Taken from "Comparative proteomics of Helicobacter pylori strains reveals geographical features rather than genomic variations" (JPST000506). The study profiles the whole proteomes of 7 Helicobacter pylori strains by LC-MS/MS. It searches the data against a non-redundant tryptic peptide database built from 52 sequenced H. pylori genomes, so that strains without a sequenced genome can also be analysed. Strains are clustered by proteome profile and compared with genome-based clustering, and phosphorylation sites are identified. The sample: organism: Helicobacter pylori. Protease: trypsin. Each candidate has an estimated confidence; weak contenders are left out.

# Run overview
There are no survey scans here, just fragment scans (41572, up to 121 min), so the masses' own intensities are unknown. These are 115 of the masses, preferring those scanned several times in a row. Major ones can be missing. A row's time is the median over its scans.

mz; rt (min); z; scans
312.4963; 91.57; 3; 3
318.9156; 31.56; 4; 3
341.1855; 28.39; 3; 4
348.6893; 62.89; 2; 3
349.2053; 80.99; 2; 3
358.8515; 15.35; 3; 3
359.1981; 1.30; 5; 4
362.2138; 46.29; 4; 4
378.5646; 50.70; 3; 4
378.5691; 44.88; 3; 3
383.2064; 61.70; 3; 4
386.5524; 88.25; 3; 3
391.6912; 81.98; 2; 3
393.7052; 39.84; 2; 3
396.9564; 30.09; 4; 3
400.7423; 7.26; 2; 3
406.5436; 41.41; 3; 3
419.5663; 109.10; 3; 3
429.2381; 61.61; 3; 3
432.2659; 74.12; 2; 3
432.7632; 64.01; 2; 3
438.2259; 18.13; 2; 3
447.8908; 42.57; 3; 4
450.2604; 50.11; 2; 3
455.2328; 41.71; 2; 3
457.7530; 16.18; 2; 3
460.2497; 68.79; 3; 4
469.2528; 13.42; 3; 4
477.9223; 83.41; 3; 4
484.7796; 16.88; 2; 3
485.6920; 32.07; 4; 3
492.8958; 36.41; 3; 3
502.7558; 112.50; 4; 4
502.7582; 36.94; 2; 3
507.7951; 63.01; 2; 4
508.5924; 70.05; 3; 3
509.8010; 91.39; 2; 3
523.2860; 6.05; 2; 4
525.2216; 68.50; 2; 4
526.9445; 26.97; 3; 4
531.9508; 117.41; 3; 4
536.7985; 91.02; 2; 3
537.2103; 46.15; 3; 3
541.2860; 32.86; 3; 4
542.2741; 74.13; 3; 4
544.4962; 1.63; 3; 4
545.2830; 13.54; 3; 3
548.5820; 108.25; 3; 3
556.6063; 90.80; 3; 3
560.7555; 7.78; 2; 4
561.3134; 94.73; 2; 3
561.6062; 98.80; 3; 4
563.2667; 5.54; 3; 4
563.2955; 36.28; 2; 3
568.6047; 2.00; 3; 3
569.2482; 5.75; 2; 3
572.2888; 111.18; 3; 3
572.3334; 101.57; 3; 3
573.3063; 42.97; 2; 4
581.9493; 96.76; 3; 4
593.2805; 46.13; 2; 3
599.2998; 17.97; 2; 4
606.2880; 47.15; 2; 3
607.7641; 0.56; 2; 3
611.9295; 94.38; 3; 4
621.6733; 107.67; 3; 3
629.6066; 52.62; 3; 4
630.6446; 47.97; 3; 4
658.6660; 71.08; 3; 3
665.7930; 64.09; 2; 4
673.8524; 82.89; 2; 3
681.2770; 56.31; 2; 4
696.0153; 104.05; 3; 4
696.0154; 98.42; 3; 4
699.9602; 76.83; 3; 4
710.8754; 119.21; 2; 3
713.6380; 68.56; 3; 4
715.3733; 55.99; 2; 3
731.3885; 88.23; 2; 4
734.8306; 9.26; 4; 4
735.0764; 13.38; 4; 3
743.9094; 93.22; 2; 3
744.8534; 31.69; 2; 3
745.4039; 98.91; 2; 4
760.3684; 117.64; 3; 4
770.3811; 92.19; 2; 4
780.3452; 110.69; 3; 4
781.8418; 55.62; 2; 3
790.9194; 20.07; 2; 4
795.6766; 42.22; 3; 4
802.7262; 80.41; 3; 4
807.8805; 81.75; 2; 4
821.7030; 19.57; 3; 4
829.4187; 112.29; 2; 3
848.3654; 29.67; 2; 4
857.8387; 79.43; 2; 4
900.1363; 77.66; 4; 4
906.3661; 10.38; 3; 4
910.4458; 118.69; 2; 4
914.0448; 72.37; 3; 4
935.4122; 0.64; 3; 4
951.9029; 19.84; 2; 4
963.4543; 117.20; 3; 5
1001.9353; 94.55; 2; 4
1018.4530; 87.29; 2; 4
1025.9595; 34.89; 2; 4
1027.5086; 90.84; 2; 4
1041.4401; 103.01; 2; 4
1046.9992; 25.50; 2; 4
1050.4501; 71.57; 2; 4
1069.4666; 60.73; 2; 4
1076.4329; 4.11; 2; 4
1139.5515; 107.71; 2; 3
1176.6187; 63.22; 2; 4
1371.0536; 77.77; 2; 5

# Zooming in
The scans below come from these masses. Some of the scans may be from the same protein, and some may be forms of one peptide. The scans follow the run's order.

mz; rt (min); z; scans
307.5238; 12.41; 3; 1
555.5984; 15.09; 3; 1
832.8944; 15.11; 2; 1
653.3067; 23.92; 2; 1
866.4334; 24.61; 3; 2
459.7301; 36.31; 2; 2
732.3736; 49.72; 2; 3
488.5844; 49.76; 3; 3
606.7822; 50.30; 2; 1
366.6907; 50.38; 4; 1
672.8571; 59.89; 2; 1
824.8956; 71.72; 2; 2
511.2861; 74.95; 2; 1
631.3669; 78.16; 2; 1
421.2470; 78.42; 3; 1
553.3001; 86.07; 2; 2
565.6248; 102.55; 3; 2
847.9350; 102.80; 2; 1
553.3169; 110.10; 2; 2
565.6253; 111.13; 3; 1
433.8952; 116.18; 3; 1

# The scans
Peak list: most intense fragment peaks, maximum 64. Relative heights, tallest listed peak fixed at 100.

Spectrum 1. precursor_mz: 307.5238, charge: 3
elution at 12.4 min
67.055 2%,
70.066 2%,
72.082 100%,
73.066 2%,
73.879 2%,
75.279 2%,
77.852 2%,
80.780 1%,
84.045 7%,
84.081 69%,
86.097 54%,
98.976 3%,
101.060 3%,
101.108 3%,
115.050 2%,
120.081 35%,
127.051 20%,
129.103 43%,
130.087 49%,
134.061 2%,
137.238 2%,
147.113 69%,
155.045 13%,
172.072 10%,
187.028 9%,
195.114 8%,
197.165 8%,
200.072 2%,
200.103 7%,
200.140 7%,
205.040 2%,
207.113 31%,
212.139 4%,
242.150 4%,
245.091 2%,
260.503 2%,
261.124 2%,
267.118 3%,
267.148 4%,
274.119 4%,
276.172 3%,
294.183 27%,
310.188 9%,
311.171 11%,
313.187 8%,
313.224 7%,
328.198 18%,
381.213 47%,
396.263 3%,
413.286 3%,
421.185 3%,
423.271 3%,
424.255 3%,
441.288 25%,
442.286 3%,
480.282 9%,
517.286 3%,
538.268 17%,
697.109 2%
Rank 1: KAQLVSFK (99%)
From: Methyl-accepting chemotaxis protein (EGM89_02195, A0AB74KLL5)
Matched peaks:
72.082	immonium V
84.045	immonium Q-NH3
84.081	immonium K-NH3
86.097	immonium L/I
101.108	a1
120.081	immonium F
129.103	y1-H2O
130.087	y1-NH3
147.113	y1
200.103	AQ internal
200.140	b2
212.139	b4-H2O++
242.150	QL internal
276.172	y2-H2O
294.183	y2
310.188	b3-H2O
311.171	b3-NH3
313.187	AQL internal
328.198	b3
381.213	y3
423.271	b4-H2O
424.255	b4-NH3
480.282	y4

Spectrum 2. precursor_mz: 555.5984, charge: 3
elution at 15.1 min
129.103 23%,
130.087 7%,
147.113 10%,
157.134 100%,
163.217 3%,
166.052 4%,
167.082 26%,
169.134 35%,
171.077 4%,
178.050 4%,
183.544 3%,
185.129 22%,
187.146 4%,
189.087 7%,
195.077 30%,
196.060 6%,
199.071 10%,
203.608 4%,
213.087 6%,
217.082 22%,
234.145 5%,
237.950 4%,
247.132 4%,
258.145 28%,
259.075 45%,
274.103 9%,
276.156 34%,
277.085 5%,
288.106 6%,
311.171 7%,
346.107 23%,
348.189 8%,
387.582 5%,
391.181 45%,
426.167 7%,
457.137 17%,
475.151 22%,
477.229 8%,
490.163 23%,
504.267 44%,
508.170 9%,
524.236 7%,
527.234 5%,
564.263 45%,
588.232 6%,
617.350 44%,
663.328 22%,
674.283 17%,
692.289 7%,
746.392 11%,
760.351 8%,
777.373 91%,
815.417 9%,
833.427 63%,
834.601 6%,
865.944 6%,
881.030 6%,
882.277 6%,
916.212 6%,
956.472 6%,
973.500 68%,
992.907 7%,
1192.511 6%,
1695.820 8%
Rank 1: ALSGESM(ox)PVNVSENSK (99%)
From: Cadmium, zinc and cobalt-transporting ATPase (cadA, Q59465)
Matched peaks:
129.103	y1-H2O
130.087	y1-NH3
147.113	y1
157.134	a2
185.129	b2
234.145	y2
258.145	LSG internal
274.103	SGE internal
311.171	b4-H2O
348.189	y3
477.229	y4
564.263	y5
663.328	y6
674.283	b7-H2O
692.289	b7
760.351	y7-NH3
777.373	y7
956.472	y9-NH3
973.500	y9

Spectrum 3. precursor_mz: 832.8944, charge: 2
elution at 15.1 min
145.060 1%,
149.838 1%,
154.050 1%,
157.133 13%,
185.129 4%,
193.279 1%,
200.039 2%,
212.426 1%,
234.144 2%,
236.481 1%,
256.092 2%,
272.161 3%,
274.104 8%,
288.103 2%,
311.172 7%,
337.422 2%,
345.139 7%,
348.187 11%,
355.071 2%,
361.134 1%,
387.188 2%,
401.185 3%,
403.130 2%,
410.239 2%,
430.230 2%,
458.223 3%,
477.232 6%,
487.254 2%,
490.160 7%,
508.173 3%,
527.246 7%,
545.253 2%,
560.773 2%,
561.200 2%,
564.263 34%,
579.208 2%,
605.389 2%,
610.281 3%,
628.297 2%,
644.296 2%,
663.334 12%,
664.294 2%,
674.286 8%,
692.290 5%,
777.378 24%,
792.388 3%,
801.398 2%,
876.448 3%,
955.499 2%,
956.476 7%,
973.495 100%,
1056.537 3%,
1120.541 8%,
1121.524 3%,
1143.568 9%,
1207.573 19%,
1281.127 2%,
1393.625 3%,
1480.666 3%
The same neutral mass as scan 2, at another charge and at about the same time. Recurring here: that scan's b7, y2, y3, y4, y5, y6, y7 and y9.
Rank 1: ALSGESM(ox)PVNVSENSK (99%)
From: Cadmium, zinc and cobalt-transporting ATPase (cadA, Q59465)
Matched peaks:
145.060	SG internal
157.133	a2
185.129	b2
234.144	y2
256.092	SGE-H2O internal
272.161	b3
274.104	SGE internal
311.172	b4-H2O
348.187	y3
361.134	SGES internal
387.188	LSGE internal
410.239	PVNV internal
430.230	a5
458.223	b5
477.232	y4
487.254	y9++
527.246	b6-H2O
545.253	b6
560.773	y10++
564.263	y5
628.297	b7-CH4SO
663.334	y6
674.286	b7-H2O
692.290	b7
777.378	y7
876.448	y8
955.499	y9-H2O
956.476	y9-NH3
973.495	y9
1056.537	y10-CH4SO
1120.541	y10
1143.568	y11-CH4SO
1207.573	y11
1393.625	y13
1480.666	y14

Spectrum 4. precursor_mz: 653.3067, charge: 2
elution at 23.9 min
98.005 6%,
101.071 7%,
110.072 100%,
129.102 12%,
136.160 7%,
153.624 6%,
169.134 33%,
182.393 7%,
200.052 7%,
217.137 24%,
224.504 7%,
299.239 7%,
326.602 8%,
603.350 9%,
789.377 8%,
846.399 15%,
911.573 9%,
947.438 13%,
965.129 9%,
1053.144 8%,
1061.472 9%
Rank 1: LMNTGGGIEEER (90%)
From: DNA 3'-5' helicase (HGK51_04425, A0ABD7CCD3)
Matched peaks:
217.137	a2
789.377	y7
846.399	y8
947.438	y9
1061.472	y10

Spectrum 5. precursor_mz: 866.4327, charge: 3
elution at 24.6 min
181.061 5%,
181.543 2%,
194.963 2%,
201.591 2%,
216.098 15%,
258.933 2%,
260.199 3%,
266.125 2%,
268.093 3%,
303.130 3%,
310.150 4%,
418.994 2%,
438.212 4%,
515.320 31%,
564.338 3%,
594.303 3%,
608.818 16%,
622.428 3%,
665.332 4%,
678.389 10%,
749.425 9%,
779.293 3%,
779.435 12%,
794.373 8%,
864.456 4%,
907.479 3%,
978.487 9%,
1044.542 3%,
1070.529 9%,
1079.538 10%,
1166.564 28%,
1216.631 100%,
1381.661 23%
Rank 1: none found

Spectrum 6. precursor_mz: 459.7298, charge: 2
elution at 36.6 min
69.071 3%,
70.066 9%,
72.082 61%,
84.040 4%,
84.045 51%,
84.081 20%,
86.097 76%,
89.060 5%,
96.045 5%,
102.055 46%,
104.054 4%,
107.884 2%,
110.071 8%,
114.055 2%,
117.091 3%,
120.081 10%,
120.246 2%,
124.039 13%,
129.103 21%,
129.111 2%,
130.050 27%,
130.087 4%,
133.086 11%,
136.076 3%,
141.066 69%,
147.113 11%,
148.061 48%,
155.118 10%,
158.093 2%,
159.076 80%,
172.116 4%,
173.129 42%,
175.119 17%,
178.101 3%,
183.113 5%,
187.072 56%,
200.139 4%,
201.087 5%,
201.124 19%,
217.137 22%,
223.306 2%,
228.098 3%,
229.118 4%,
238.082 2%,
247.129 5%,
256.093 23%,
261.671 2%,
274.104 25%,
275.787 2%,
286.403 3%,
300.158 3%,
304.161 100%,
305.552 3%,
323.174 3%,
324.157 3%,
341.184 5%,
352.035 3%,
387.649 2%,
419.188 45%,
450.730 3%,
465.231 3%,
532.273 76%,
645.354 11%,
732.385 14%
Rank 1: GESLLDER (99%)
From: Cadmium, zinc and cobalt-transporting ATPase (cadA, Q59465)
Matched peaks:
84.045	immonium E-H2O
86.097	immonium L/I
102.055	immonium E
158.093	y1-NH3
159.076	a2
173.129	SL-CO internal
175.119	y1
183.113	SL-H2O internal
187.072	b2
201.124	SL internal
229.118	LD internal
256.093	b3-H2O
274.104	b3
304.161	y2
419.188	y3
532.273	y4
645.354	y5
732.385	y6

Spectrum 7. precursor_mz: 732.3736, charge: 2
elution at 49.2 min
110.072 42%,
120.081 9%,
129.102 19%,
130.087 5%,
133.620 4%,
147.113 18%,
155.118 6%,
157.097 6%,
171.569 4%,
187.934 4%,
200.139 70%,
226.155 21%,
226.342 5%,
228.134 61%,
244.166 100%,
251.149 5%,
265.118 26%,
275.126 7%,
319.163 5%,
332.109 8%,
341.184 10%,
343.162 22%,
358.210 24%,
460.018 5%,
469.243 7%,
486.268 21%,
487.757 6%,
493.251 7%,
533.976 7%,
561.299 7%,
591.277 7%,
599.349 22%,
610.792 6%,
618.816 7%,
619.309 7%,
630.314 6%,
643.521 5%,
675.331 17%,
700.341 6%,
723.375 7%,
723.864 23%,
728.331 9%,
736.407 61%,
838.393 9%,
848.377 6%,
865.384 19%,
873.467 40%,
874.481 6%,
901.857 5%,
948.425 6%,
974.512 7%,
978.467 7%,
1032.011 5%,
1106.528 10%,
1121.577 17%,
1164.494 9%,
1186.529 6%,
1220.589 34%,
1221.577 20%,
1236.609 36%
Rank 1: NLDFTHHIQNPK (99%)
From: Methyl-accepting chemotaxis protein (EGM89_02195, A0AB74KLL5)
Matched peaks:
110.072	immonium H
120.081	immonium F
129.102	y1-H2O
130.087	y1-NH3
147.113	y1
200.139	a2
226.155	y2-H2O
228.134	b2
244.166	y2
251.149	HI internal
275.126	HH internal
341.184	y3-NH3
343.162	b3
358.210	y3
469.243	y4-NH3
486.268	y4
487.757	y8++
493.251	HIQN internal
561.299	y9++
591.277	b5
599.349	y5
610.792	b10++
618.816	y10++
700.341	a6
723.375	prec-H2O++
723.864	prec-NH3++
728.331	b6
736.407	y6
848.377	b7-NH3
865.384	b7
873.467	y7
974.512	y8
978.467	b8
1106.528	b9
1121.577	y9
1220.589	b10
1236.609	y10

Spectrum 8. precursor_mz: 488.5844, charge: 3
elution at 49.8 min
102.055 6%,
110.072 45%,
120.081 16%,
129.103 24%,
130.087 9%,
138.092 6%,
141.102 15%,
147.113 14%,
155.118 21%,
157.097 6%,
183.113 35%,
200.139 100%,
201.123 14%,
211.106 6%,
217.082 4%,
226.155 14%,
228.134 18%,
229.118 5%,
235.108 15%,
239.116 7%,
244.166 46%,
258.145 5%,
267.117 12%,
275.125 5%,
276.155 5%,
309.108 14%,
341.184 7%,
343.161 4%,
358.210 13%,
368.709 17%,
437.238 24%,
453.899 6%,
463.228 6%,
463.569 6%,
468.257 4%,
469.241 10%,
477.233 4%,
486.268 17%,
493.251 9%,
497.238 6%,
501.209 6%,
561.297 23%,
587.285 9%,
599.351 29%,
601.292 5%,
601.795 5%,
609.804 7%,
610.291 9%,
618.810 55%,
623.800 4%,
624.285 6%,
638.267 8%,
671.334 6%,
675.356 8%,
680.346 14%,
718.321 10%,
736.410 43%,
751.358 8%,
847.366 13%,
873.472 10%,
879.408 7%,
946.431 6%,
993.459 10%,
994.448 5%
Same neutral mass as scan 7, at another charge. Recurring here: scan 7's y2, y3, y4, y5, y6, y7, y9++ and y10++.
Rank 1: NLDFTHHIQNPK (99%)
From: Methyl-accepting chemotaxis protein (EGM89_02195, A0AB74KLL5)
Matched peaks:
110.072	immonium H
120.081	immonium F
129.103	y1-H2O
130.087	y1-NH3
147.113	y1
200.139	a2
201.123	LD-CO internal
211.106	b2-NH3
226.155	y2-H2O
228.134	b2
229.118	LD internal
239.116	TH internal
244.166	y2
275.125	HH internal
341.184	y3-NH3
343.161	b3
358.210	y3
368.709	y6++
437.238	y7++
468.257	y4-H2O
469.241	y4-NH3
477.233	LDFT internal
486.268	y4
493.251	HIQN internal
501.209	DFTH internal
561.297	y9++
599.351	y5
601.795	b10-H2O++
609.804	y10-H2O++
610.291	y10-NH3++
618.810	y10++
675.356	y11++
736.410	y6
873.472	y7

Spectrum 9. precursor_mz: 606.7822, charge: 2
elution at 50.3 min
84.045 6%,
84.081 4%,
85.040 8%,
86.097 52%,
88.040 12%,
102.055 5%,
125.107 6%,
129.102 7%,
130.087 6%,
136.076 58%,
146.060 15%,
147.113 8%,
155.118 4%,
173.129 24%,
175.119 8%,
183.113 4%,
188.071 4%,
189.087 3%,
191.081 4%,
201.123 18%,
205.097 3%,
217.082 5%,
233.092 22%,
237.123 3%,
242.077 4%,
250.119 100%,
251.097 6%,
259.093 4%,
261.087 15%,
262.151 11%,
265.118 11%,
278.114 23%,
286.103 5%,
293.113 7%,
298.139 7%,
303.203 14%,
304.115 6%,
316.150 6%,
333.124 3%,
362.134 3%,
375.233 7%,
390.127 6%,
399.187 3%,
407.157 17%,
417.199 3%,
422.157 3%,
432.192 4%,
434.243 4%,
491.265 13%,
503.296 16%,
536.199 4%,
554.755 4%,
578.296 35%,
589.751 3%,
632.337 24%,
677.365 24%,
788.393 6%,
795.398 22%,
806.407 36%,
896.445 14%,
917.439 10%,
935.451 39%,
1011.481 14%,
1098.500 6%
Rank 1: NYEEVSGMGVK (99%)
From: Cadmium, zinc and cobalt-transporting ATPase (cadA, Q59465)
Matched peaks:
84.045	immonium E-H2O
84.081	immonium K-NH3
102.055	immonium E
129.102	y1-H2O
130.087	y1-NH3
136.076	immonium Y
147.113	y1
250.119	a2
259.093	EE internal
261.087	b2-NH3
265.118	YE-CO internal
278.114	b2
293.113	YE internal
303.203	y3
333.124	SGMG internal
390.127	b3-NH3
407.157	b3
422.157	YEE internal
434.243	y4
491.265	y5
536.199	b4
578.296	y6
677.365	y7
788.393	y8-H2O
806.407	y8
917.439	y9-H2O
935.451	y9
Further peaks fit a co-eluting peptide: LSDTYEQLSR/2 at m/z 606.30, with y1 175.119, b2 201.123, y2 262.151, b3 316.150, y3 375.233, b4 417.199, y4 503.296, y5 632.337, y6 795.398, y7 896.445, y8 1011.481, y9 1098.500

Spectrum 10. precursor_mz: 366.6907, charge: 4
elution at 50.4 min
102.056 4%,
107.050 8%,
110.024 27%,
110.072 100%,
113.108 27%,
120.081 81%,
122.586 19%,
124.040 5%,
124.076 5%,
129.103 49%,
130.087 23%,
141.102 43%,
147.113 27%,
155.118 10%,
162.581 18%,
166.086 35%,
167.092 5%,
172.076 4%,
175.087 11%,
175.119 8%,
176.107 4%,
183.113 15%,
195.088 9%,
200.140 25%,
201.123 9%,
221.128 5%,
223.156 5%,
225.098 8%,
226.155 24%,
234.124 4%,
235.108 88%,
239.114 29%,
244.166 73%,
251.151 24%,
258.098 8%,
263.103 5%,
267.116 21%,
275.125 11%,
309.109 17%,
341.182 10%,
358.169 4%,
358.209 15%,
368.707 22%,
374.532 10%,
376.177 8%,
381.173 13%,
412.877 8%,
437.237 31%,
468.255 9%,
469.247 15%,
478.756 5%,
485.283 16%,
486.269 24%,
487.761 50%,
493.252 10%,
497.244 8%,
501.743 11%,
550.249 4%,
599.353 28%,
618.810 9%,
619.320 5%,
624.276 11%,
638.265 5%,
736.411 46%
The same neutral mass as scan 7, at another charge. Shared peaks include that scan's y1, y2, y3, y4, y5, y6, y8++ and y10++.
Rank 1: NLDFTHHIQNPK (99%)
From: Methyl-accepting chemotaxis protein (EGM89_02195, A0AB74KLL5)
Matched peaks:
110.072	immonium H
120.081	immonium F
122.586	y2++
129.103	y1-H2O
130.087	y1-NH3
147.113	y1
200.140	a2
223.156	HI-CO internal
226.155	y2-H2O
235.108	DF-CO internal
239.114	TH internal
244.166	y2
251.151	HI internal
263.103	DF internal
275.125	HH internal
341.182	y3-NH3
358.209	y3
368.707	y6++
374.532	y9+++
412.877	y10+++
437.237	y7++
468.255	y4-H2O
478.756	y8-H2O++
486.269	y4
487.761	y8++
493.252	HIQN internal
599.353	y5
618.810	y10++
736.411	y6

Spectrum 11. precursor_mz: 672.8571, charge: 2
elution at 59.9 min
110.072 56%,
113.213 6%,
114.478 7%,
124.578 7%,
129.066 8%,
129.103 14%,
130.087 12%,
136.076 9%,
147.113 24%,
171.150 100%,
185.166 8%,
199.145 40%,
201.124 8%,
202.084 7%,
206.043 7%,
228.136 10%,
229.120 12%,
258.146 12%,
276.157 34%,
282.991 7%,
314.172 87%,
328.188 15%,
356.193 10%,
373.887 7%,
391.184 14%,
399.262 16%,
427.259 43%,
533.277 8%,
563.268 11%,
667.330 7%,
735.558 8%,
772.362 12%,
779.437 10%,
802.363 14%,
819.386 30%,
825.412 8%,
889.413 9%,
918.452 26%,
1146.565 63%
Rank 1: VVDLVQQATN(deam)EK (99%)
From: Cadmium, zinc and cobalt-transporting ATPase (cadA, Q59465)
Matched peaks:
129.103	y1-H2O
130.087	y1-NH3
147.113	y1
171.150	a2
199.145	b2
201.124	DL-CO internal
228.136	VQ internal
229.120	DL internal
258.146	y2-H2O
276.157	y2
314.172	b3
328.188	VDL internal
356.193	VQQ internal
391.184	y3
399.262	a4
427.259	b4
563.268	y5
802.363	y7-NH3
819.386	y7
918.452	y8
1146.565	y10

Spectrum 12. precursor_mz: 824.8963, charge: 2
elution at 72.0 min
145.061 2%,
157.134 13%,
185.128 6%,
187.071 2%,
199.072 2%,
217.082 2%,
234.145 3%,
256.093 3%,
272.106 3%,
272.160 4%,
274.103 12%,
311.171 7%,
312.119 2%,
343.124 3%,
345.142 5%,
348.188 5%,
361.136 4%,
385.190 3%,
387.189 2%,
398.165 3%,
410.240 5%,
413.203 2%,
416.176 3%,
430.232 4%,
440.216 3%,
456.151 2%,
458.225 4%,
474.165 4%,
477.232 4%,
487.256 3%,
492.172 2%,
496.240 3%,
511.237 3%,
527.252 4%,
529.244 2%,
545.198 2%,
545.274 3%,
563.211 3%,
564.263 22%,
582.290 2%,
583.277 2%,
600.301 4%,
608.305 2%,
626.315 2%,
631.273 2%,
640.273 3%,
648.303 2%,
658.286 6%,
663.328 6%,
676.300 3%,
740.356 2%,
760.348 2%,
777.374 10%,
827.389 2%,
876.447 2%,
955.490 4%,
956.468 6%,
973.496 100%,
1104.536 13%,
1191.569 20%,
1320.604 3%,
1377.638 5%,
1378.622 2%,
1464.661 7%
Against scan 2, the neutral mass is about 16.00 Da lighter. Shared peaks include scan 2's b2, y2, y3, y4, y5, y6, y7 and y9. Shifted by that mass: scan 2's b7 to 676.300.
Rank 1: ALSGESMPVNVSENSK (99%)
From: Cadmium, zinc and cobalt-transporting ATPase (cadA, Q59465)
Matched peaks:
145.061	SG internal
157.134	a2
185.128	b2
187.071	GE internal
199.072	ES-H2O internal
217.082	ES internal
234.145	y2
256.093	SGE-H2O internal
272.160	b3
274.103	SGE internal
311.171	b4-H2O
348.188	y3
361.136	SGES internal
387.189	LSGE internal
410.240	PVNV internal
430.232	a5
440.216	b5-H2O
458.225	b5
477.232	y4
487.256	y9++
527.252	b6-H2O
564.263	y5
626.315	PVNVSE internal
648.303	a7
658.286	b7-H2O
663.328	y6
676.300	b7
760.348	y7-NH3
777.374	y7
876.447	y8
955.490	y9-H2O
956.468	y9-NH3
973.496	y9
1104.536	y10
1191.569	y11
1320.604	y12
1377.638	y13
1464.661	y14

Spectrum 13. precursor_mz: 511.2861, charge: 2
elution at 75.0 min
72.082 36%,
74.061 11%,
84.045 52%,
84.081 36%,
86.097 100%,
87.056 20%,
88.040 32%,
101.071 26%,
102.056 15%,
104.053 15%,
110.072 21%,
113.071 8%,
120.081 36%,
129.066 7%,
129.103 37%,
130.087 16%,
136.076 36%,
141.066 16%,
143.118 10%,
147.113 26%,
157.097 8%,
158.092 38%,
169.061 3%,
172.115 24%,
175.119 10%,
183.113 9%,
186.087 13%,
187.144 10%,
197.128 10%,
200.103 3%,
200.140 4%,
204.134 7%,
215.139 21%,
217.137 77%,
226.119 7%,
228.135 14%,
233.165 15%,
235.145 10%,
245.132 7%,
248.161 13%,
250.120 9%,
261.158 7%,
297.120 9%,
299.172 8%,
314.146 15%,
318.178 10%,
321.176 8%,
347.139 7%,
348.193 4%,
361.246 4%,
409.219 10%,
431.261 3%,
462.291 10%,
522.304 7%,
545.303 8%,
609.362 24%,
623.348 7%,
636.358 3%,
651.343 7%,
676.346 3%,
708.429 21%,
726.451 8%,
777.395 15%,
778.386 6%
Rank 1: NAQVFTLTK (99%)
From: DNA 3'-5' helicase (HGK51_04425, A0ABD7CCD3)
Matched peaks:
72.082	immonium V
74.061	immonium T
84.045	immonium Q-NH3
84.081	immonium K-NH3
86.097	immonium L/I
87.056	a1
101.071	immonium Q
120.081	immonium F
129.103	y1-H2O
130.087	y1-NH3
147.113	y1
158.092	a2
169.061	b2-NH3
186.087	b2
248.161	y2
297.120	b3-NH3
299.172	AQV internal
314.146	b3
348.193	VFT internal
361.246	y3
462.291	y4
609.362	y5
708.429	y6
Further peaks fit a co-eluting peptide: MITMNINGK/2 at m/z 511.26, with y2 204.134, b2 245.132, y3 318.178, y4 431.261, y5 545.303, y6 676.346, y7 777.395

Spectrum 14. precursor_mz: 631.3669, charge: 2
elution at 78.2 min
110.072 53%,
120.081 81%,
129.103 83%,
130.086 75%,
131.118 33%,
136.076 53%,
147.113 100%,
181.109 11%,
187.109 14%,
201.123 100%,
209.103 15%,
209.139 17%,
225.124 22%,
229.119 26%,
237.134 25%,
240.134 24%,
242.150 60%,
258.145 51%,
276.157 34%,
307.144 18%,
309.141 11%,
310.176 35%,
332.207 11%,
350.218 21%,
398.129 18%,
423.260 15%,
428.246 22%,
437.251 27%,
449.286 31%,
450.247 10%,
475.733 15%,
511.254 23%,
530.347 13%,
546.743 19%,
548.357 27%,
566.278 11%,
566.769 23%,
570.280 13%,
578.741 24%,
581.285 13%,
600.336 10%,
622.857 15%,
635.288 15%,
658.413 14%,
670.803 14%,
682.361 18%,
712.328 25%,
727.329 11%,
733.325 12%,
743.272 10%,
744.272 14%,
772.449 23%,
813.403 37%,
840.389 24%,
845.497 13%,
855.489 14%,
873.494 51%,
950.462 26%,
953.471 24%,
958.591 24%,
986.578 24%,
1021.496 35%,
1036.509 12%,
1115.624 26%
Rank 1: RIFIGANTLEK (99%)
From: Methyl-accepting chemotaxis protein (EGM89_02195, A0AB74KLL5)
Matched peaks:
120.081	immonium F
129.103	y1-H2O
130.086	y1-NH3
147.113	y1
258.145	y2-H2O
276.157	y2
428.246	b8-H2O++
437.251	b8++
530.347	b4
622.857	prec-NH3++
658.413	b6
772.449	b7
845.497	a8
855.489	b8-H2O
873.494	b8
958.591	a9
986.578	b9
1115.624	b10
Further peaks fit a co-eluting peptide: LQAHMMQLYK/2 at m/z 631.82, with b2 242.150, y2 310.176, y3 423.260, b4 450.247, b5 581.285, y5 682.361, b6 712.328, y6 813.403, b7 840.389, y7 950.462, b8 953.471, y8 1021.496

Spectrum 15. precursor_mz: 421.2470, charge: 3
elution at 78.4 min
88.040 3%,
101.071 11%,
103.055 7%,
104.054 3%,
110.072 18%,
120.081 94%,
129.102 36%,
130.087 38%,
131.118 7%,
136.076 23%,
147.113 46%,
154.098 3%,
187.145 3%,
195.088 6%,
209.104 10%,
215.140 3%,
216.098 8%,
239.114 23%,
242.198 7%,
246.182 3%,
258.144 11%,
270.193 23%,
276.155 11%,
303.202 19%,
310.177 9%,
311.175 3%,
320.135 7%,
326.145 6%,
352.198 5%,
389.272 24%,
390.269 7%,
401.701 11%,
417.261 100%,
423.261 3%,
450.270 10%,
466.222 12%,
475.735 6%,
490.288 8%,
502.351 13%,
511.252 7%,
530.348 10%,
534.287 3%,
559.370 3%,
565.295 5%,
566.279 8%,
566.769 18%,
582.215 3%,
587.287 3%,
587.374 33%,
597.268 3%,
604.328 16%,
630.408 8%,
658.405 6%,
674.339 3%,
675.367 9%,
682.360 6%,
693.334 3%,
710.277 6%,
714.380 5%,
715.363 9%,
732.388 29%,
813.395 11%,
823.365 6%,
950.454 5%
The same neutral mass as scan 14, in a different charge state and at about the same time. The peaks in common include scan 14's b4, b6, y1 and y2.
Rank 1: RIFIGANTLEK (99%)
From: Methyl-accepting chemotaxis protein (EGM89_02195, A0AB74KLL5)
Matched peaks:
120.081	immonium F
129.102	y1-H2O
130.087	y1-NH3
147.113	y1
187.145	TL-CO internal
215.140	TL internal
216.098	NT internal
242.198	a2
258.144	y2-H2O
270.193	b2
276.155	y2
417.261	b3
490.288	y4
502.351	a4
530.348	b4
604.328	y5
630.408	a6
658.405	b6
675.367	y6
714.380	y7-H2O
715.363	y7-NH3
732.388	y7
Further peaks fit a co-eluting peptide: LQAHMMQLYK/3 at m/z 421.55, with y2 310.177, y3 423.261, y5 682.360, y6 813.395, y7 950.454

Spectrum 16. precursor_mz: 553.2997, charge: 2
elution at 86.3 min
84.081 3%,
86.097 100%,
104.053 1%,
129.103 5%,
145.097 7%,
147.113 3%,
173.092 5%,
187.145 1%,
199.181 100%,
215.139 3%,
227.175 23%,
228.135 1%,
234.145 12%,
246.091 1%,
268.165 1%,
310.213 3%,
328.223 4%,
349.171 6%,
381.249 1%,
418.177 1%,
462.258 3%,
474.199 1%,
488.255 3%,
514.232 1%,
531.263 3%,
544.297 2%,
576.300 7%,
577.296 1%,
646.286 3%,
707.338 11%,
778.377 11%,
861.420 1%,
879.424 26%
Rank 1: IITAMNLDSK (99%)
From: a variant or close relative of Methyl-accepting chemotaxis protein (EGM89_02195, A0AB74KLL5)
Matched peaks:
84.081	immonium K-NH3
86.097	immonium L/I
104.053	immonium M
129.103	y1-H2O
145.097	TA-CO internal
147.113	y1
173.092	TA internal
187.145	IT-CO internal
199.181	a2
215.139	IT internal
227.175	b2
228.135	NL internal
234.145	y2
246.091	MN internal
310.213	b3-H2O
328.223	b3
349.171	y3
381.249	b4-H2O
418.177	TAMN internal
462.258	y4
474.199	MNLD internal
544.297	prec-H2O++
576.300	y5
707.338	y6
778.377	y7
861.420	y8-H2O
879.424	y8

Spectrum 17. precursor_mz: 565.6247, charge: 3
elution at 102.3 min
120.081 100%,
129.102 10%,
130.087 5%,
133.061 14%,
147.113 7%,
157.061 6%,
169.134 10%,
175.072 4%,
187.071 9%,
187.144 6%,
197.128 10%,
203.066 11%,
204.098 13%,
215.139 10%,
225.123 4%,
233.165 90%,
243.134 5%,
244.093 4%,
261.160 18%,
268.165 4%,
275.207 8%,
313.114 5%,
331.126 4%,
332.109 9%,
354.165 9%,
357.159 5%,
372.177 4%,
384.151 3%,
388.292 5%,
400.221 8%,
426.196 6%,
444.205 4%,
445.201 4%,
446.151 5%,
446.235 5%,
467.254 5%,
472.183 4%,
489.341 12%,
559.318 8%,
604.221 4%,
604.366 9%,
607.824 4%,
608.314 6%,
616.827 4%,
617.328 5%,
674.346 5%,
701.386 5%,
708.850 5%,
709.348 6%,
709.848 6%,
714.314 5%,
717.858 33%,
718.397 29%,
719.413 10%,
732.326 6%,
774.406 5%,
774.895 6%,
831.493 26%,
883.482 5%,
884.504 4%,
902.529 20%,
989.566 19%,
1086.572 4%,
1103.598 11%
Rank 1: FLSDENSAINDTLKK (99%)
From: a variant or close relative of Methyl-accepting chemotaxis protein (EGM89_02195, A0AB74KLL5)
Matched peaks:
120.081	immonium F
129.102	y1-H2O
130.087	y1-NH3
147.113	y1
175.072	SD-CO internal
187.144	TL-CO internal
197.128	TL-H2O internal
203.066	SD internal
215.139	TL internal
233.165	a2
244.093	EN internal
261.160	b2
275.207	y2
313.114	ENS-H2O internal
331.126	ENS internal
332.109	SDE internal
388.292	y3
445.201	b4-H2O
446.151	SDEN internal
489.341	y4
604.366	y5
607.824	y11-H2O++
608.314	y11-NH3++
616.827	y11++
617.328	y11++ isotope
674.346	y12++
701.386	y6-NH3
708.850	y13-H2O++
709.348	y13-NH3++
709.848	y13-NH3++ isotope
717.858	y13++
774.406	y14++
831.493	y7
902.529	y8
989.566	y9
1086.572	y10-NH3
1103.598	y10

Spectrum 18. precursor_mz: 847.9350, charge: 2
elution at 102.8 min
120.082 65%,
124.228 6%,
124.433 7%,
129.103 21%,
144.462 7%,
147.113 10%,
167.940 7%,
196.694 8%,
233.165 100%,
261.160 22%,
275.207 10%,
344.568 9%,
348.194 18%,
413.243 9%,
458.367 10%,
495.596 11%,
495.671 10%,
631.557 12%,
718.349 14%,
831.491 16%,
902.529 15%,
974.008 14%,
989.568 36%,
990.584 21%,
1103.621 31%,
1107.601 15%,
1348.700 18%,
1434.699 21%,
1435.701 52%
Same neutral mass as scan 17, at another charge and at about the same time. Shared peaks include scan 17's b2, y1, y2, y7, y8, y9 and y10.
Rank 1: FLSDENSAINDTLKK (99%)
From: a variant or close relative of Methyl-accepting chemotaxis protein (EGM89_02195, A0AB74KLL5)
Matched peaks:
120.082	immonium F
129.103	y1-H2O
147.113	y1
233.165	a2
261.160	b2
275.207	y2
348.194	b3
831.491	y7
902.529	y8
989.568	y9
1103.621	y10
1434.699	y13

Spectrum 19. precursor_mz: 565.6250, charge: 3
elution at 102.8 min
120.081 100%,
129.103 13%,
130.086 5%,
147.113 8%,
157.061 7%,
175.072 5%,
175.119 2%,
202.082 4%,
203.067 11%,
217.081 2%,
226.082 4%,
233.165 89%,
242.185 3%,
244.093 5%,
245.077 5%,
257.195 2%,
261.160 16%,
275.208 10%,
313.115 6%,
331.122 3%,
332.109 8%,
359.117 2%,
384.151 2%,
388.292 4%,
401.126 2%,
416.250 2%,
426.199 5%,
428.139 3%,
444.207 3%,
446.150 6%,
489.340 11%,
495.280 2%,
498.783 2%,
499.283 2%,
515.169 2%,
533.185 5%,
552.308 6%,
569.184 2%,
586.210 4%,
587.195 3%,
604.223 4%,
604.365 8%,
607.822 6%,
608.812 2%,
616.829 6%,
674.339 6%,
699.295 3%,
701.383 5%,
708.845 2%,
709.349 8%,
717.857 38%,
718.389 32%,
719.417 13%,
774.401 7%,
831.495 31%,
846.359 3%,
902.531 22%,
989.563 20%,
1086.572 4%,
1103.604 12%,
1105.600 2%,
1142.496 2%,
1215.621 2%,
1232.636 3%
Same precursor as scan 17. Shared peaks include scan 17's y7, y8, y9, y10, y11++, y12++, y13++ and y14++.
Rank 1: FLSDENSAINDTLKK (99%)
From: a variant or close relative of Methyl-accepting chemotaxis protein (EGM89_02195, A0AB74KLL5)
Matched peaks:
120.081	immonium F
129.103	y1-H2O
130.086	y1-NH3
147.113	y1
175.072	SD-CO internal
202.082	NS internal
203.067	SD internal
217.081	DT internal
226.082	EN-H2O internal
233.165	a2
242.185	LK internal
244.093	EN internal
245.077	DE internal
257.195	y2-H2O
261.160	b2
275.208	y2
313.115	ENS-H2O internal
331.122	ENS internal
332.109	SDE internal
359.117	DEN internal
388.292	y3
416.250	y7++
444.207	INDT internal
446.150	SDEN internal
489.340	y4
495.280	y9++
552.308	y10++
604.365	y5
607.822	y11-H2O++
616.829	y11++
674.339	y12++
701.383	y6-NH3
708.845	y13-H2O++
709.349	y13-NH3++
717.857	y13++
774.401	y14++
831.495	y7
846.359	b8-H2O
902.531	y8
989.563	y9
1086.572	y10-NH3
1103.604	y10
1215.621	y11-NH3

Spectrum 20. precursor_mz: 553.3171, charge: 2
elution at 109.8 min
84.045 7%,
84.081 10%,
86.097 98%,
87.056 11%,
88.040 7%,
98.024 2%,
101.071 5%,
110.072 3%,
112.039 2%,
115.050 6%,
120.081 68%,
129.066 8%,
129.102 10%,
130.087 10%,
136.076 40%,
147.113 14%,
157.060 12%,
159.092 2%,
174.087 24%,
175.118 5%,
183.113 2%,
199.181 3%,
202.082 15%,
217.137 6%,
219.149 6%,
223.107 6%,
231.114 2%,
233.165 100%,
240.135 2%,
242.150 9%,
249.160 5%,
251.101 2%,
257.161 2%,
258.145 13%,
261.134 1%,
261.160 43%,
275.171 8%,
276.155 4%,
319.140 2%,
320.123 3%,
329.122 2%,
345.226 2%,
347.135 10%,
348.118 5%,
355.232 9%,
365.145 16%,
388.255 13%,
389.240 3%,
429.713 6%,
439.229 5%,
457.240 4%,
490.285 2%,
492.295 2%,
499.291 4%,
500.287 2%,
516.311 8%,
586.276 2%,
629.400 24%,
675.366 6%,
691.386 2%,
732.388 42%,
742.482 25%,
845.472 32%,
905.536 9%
Against scan 15, this peptide measures about 156.10 Da lighter. The peaks in common include that scan's y1, y2, y4, y6 and y7. Shifted by that mass: scan 15's b3 to 261.160 (b2 here).
Rank 1: IFIGANTLEK (99%)
From: Methyl-accepting chemotaxis protein (EGM89_02195, A0AB74KLL5)
Matched peaks:
84.045	immonium E-H2O
84.081	immonium K-NH3
86.097	immonium L/I
87.056	immonium N
101.071	GA-CO internal
120.081	immonium F
129.066	GA internal
129.102	y1-H2O
130.087	y1-NH3
147.113	y1
233.165	a2
242.150	IGA internal
258.145	y2-H2O
261.160	b2
276.155	y2
389.240	y3
490.285	y4
675.366	y6
732.388	y7
845.472	y8
Further peaks fit a co-eluting peptide: NSYLLQIQK/2 at m/z 553.81, with b2 202.082, y2 275.171, b3 365.145, y3 388.255, y4 516.311, y5 629.400, y6 742.482

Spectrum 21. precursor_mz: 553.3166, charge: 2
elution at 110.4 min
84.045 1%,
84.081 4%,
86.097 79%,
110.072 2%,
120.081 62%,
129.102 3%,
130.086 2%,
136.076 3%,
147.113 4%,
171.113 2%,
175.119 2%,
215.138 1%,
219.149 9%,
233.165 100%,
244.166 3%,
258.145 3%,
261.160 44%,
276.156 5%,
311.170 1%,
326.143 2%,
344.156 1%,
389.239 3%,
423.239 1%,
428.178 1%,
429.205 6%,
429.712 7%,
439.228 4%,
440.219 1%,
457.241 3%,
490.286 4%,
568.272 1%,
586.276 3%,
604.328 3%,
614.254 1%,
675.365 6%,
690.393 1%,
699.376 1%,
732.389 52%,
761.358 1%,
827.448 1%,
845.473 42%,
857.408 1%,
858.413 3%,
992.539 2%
The same precursor as scan 20. Shared peaks include that scan's b2, y1, y2, y3, y4, y6, y7 and y8.
Rank 1: IFIGANTLEK (99%)
From: Methyl-accepting chemotaxis protein (EGM89_02195, A0AB74KLL5)
Matched peaks:
84.045	immonium E-H2O
84.081	immonium K-NH3
86.097	immonium L/I
120.081	immonium F
129.102	y1-H2O
130.086	y1-NH3
147.113	y1
171.113	IG internal
215.138	TL internal
233.165	a2
258.145	y2-H2O
261.160	b2
276.156	y2
344.156	GANT internal
389.239	y3
423.239	y8++
490.286	y4
604.328	y5
675.365	y6
699.376	b7-H2O
732.389	y7
845.473	y8
992.539	y9

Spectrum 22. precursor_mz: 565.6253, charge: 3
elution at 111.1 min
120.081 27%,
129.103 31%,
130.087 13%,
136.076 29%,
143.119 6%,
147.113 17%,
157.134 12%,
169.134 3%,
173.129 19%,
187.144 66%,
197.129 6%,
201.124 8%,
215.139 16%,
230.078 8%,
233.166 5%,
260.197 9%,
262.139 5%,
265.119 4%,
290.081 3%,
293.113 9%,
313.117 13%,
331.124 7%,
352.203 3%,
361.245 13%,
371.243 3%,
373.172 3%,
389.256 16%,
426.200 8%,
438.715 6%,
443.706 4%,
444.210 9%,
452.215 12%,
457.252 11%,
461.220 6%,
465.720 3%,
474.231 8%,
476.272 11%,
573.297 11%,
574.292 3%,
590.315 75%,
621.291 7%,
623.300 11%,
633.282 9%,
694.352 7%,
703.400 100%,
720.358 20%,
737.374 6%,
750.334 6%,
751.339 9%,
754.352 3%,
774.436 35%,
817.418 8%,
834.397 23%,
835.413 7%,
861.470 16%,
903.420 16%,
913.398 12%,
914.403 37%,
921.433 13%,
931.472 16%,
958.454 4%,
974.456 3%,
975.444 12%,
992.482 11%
Rank 1: KFLSDENSAINDTLK (99%)
From: Methyl-accepting chemotaxis protein (EGM89_02195, A0AB74KLL5)
Matched peaks:
120.081	immonium F
129.103	y1-H2O
130.087	y1-NH3
147.113	y1
173.129	LS-CO internal
187.144	TL-CO internal
197.129	TL-H2O internal
201.124	LS internal
215.139	TL internal
230.078	ND internal
260.197	y2
313.117	ENS-H2O internal
331.124	ENS internal
352.203	y6++
361.245	y3
371.243	b3-H2O
389.256	b3
444.210	INDT internal
452.215	b8-H2O++
461.220	b8++
476.272	y4
574.292	b5-NH3
590.315	y5
703.400	y6
720.358	b6
774.436	y7
834.397	b7
861.470	y8
903.420	b8-H2O
921.433	b8
974.456	b9-H2O
975.444	b9-NH3

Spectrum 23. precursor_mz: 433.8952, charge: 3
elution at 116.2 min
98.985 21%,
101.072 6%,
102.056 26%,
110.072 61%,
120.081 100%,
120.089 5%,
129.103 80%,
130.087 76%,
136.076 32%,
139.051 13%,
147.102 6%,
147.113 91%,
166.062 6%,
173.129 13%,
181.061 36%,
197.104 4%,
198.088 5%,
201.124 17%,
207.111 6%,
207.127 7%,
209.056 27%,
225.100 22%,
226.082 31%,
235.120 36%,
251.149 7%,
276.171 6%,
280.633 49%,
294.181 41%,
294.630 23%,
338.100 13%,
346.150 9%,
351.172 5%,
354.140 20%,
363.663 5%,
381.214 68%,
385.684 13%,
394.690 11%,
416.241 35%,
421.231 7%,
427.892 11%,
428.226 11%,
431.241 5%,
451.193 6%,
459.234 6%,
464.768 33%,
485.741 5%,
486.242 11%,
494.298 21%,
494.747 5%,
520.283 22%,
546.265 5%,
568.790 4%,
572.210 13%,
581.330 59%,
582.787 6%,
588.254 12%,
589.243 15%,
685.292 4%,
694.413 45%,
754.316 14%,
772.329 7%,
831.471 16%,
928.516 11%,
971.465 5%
Rank 1: QNEPHLSLSFK (99%)
From: Cadmium, zinc and cobalt-transporting ATPase (cadA, Q59465)
Matched peaks:
101.072	a1
102.056	immonium E
110.072	immonium H
120.081	immonium F
129.103	y1-H2O
130.087	y1-NH3
147.113	y1
173.129	LS-CO internal
201.124	LS internal
225.100	b2-H2O
226.082	b2-NH3
235.120	PH internal
251.149	HL internal
276.171	y2-H2O
294.181	y2
294.630	b5-H2O++
351.172	b6-H2O++
354.140	b3-H2O
381.214	y3
394.690	b7-H2O++
416.241	y7++
427.892	prec-H2O+++
428.226	prec-H2O+++ isotope
451.193	b4-H2O
464.768	y8++
494.298	y4
494.747	b9-H2O++
520.283	y9-H2O++
581.330	y5
588.254	b5-H2O
589.243	b5-NH3
694.413	y6
831.471	y7

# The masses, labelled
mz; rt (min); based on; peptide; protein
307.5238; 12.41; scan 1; KAQLVSFK; Methyl-accepting chemotaxis protein (A0AB74KLL5)
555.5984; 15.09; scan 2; ALSGESM(ox)PVNVSENSK; cadA
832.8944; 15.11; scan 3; ALSGESM(ox)PVNVSENSK; cadA
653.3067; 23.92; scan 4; LMNTGGGIEEER; DNA 3'-5' helicase (A0ABD7CCD3)
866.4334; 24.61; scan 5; no label; -
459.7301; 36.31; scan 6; GESLLDER; cadA
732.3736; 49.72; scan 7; NLDFTHHIQNPK; Methyl-accepting chemotaxis protein (A0AB74KLL5)
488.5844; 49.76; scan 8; NLDFTHHIQNPK; Methyl-accepting chemotaxis protein (A0AB74KLL5)
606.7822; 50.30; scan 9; NYEEVSGMGVK; cadA
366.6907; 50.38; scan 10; NLDFTHHIQNPK; Methyl-accepting chemotaxis protein (A0AB74KLL5)
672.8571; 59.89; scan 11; VVDLVQQATN(deam)EK; cadA
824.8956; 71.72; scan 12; ALSGESMPVNVSENSK; cadA
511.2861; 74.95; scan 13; NAQVFTLTK; DNA 3'-5' helicase (A0ABD7CCD3)
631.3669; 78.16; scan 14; RIFIGANTLEK; Methyl-accepting chemotaxis protein (A0AB74KLL5)
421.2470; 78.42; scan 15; RIFIGANTLEK; Methyl-accepting chemotaxis protein (A0AB74KLL5)
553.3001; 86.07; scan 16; IITAMNLDSK; a variant or close relative of Methyl-accepting chemotaxis protein (A0AB74KLL5)
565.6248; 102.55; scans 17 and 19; FLSDENSAINDTLKK; a variant or close relative of Methyl-accepting chemotaxis protein (A0AB74KLL5)
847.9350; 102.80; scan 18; FLSDENSAINDTLKK; a variant or close relative of Methyl-accepting chemotaxis protein (A0AB74KLL5)
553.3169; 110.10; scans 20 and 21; IFIGANTLEK; Methyl-accepting chemotaxis protein (A0AB74KLL5)
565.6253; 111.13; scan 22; KFLSDENSAINDTLK; Methyl-accepting chemotaxis protein (A0AB74KLL5)
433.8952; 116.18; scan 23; QNEPHLSLSFK; cadA

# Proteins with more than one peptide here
- Scans 1, 7, 8, 10, 14, 15, 16, 17, 18, 19, 20, 21 and 22: 7 peptides of Methyl-accepting chemotaxis protein (EGM89_02195, A0AB74KLL5) or of its close relatives.
- Scans 2, 3, 6, 9, 11, 12 and 23: 5 peptides of Cadmium, zinc and cobalt-transporting ATPase (cadA, Q59465). These scans cover residues 56-66, 230-253, 281-292 and 452-462 of its 686 residues.
- Scans 4 and 13: 2 peptides of DNA 3'-5' helicase (HGK51_04425, A0ABD7CCD3). These scans cover residues 263-271 and 616-627 of its 676 residues.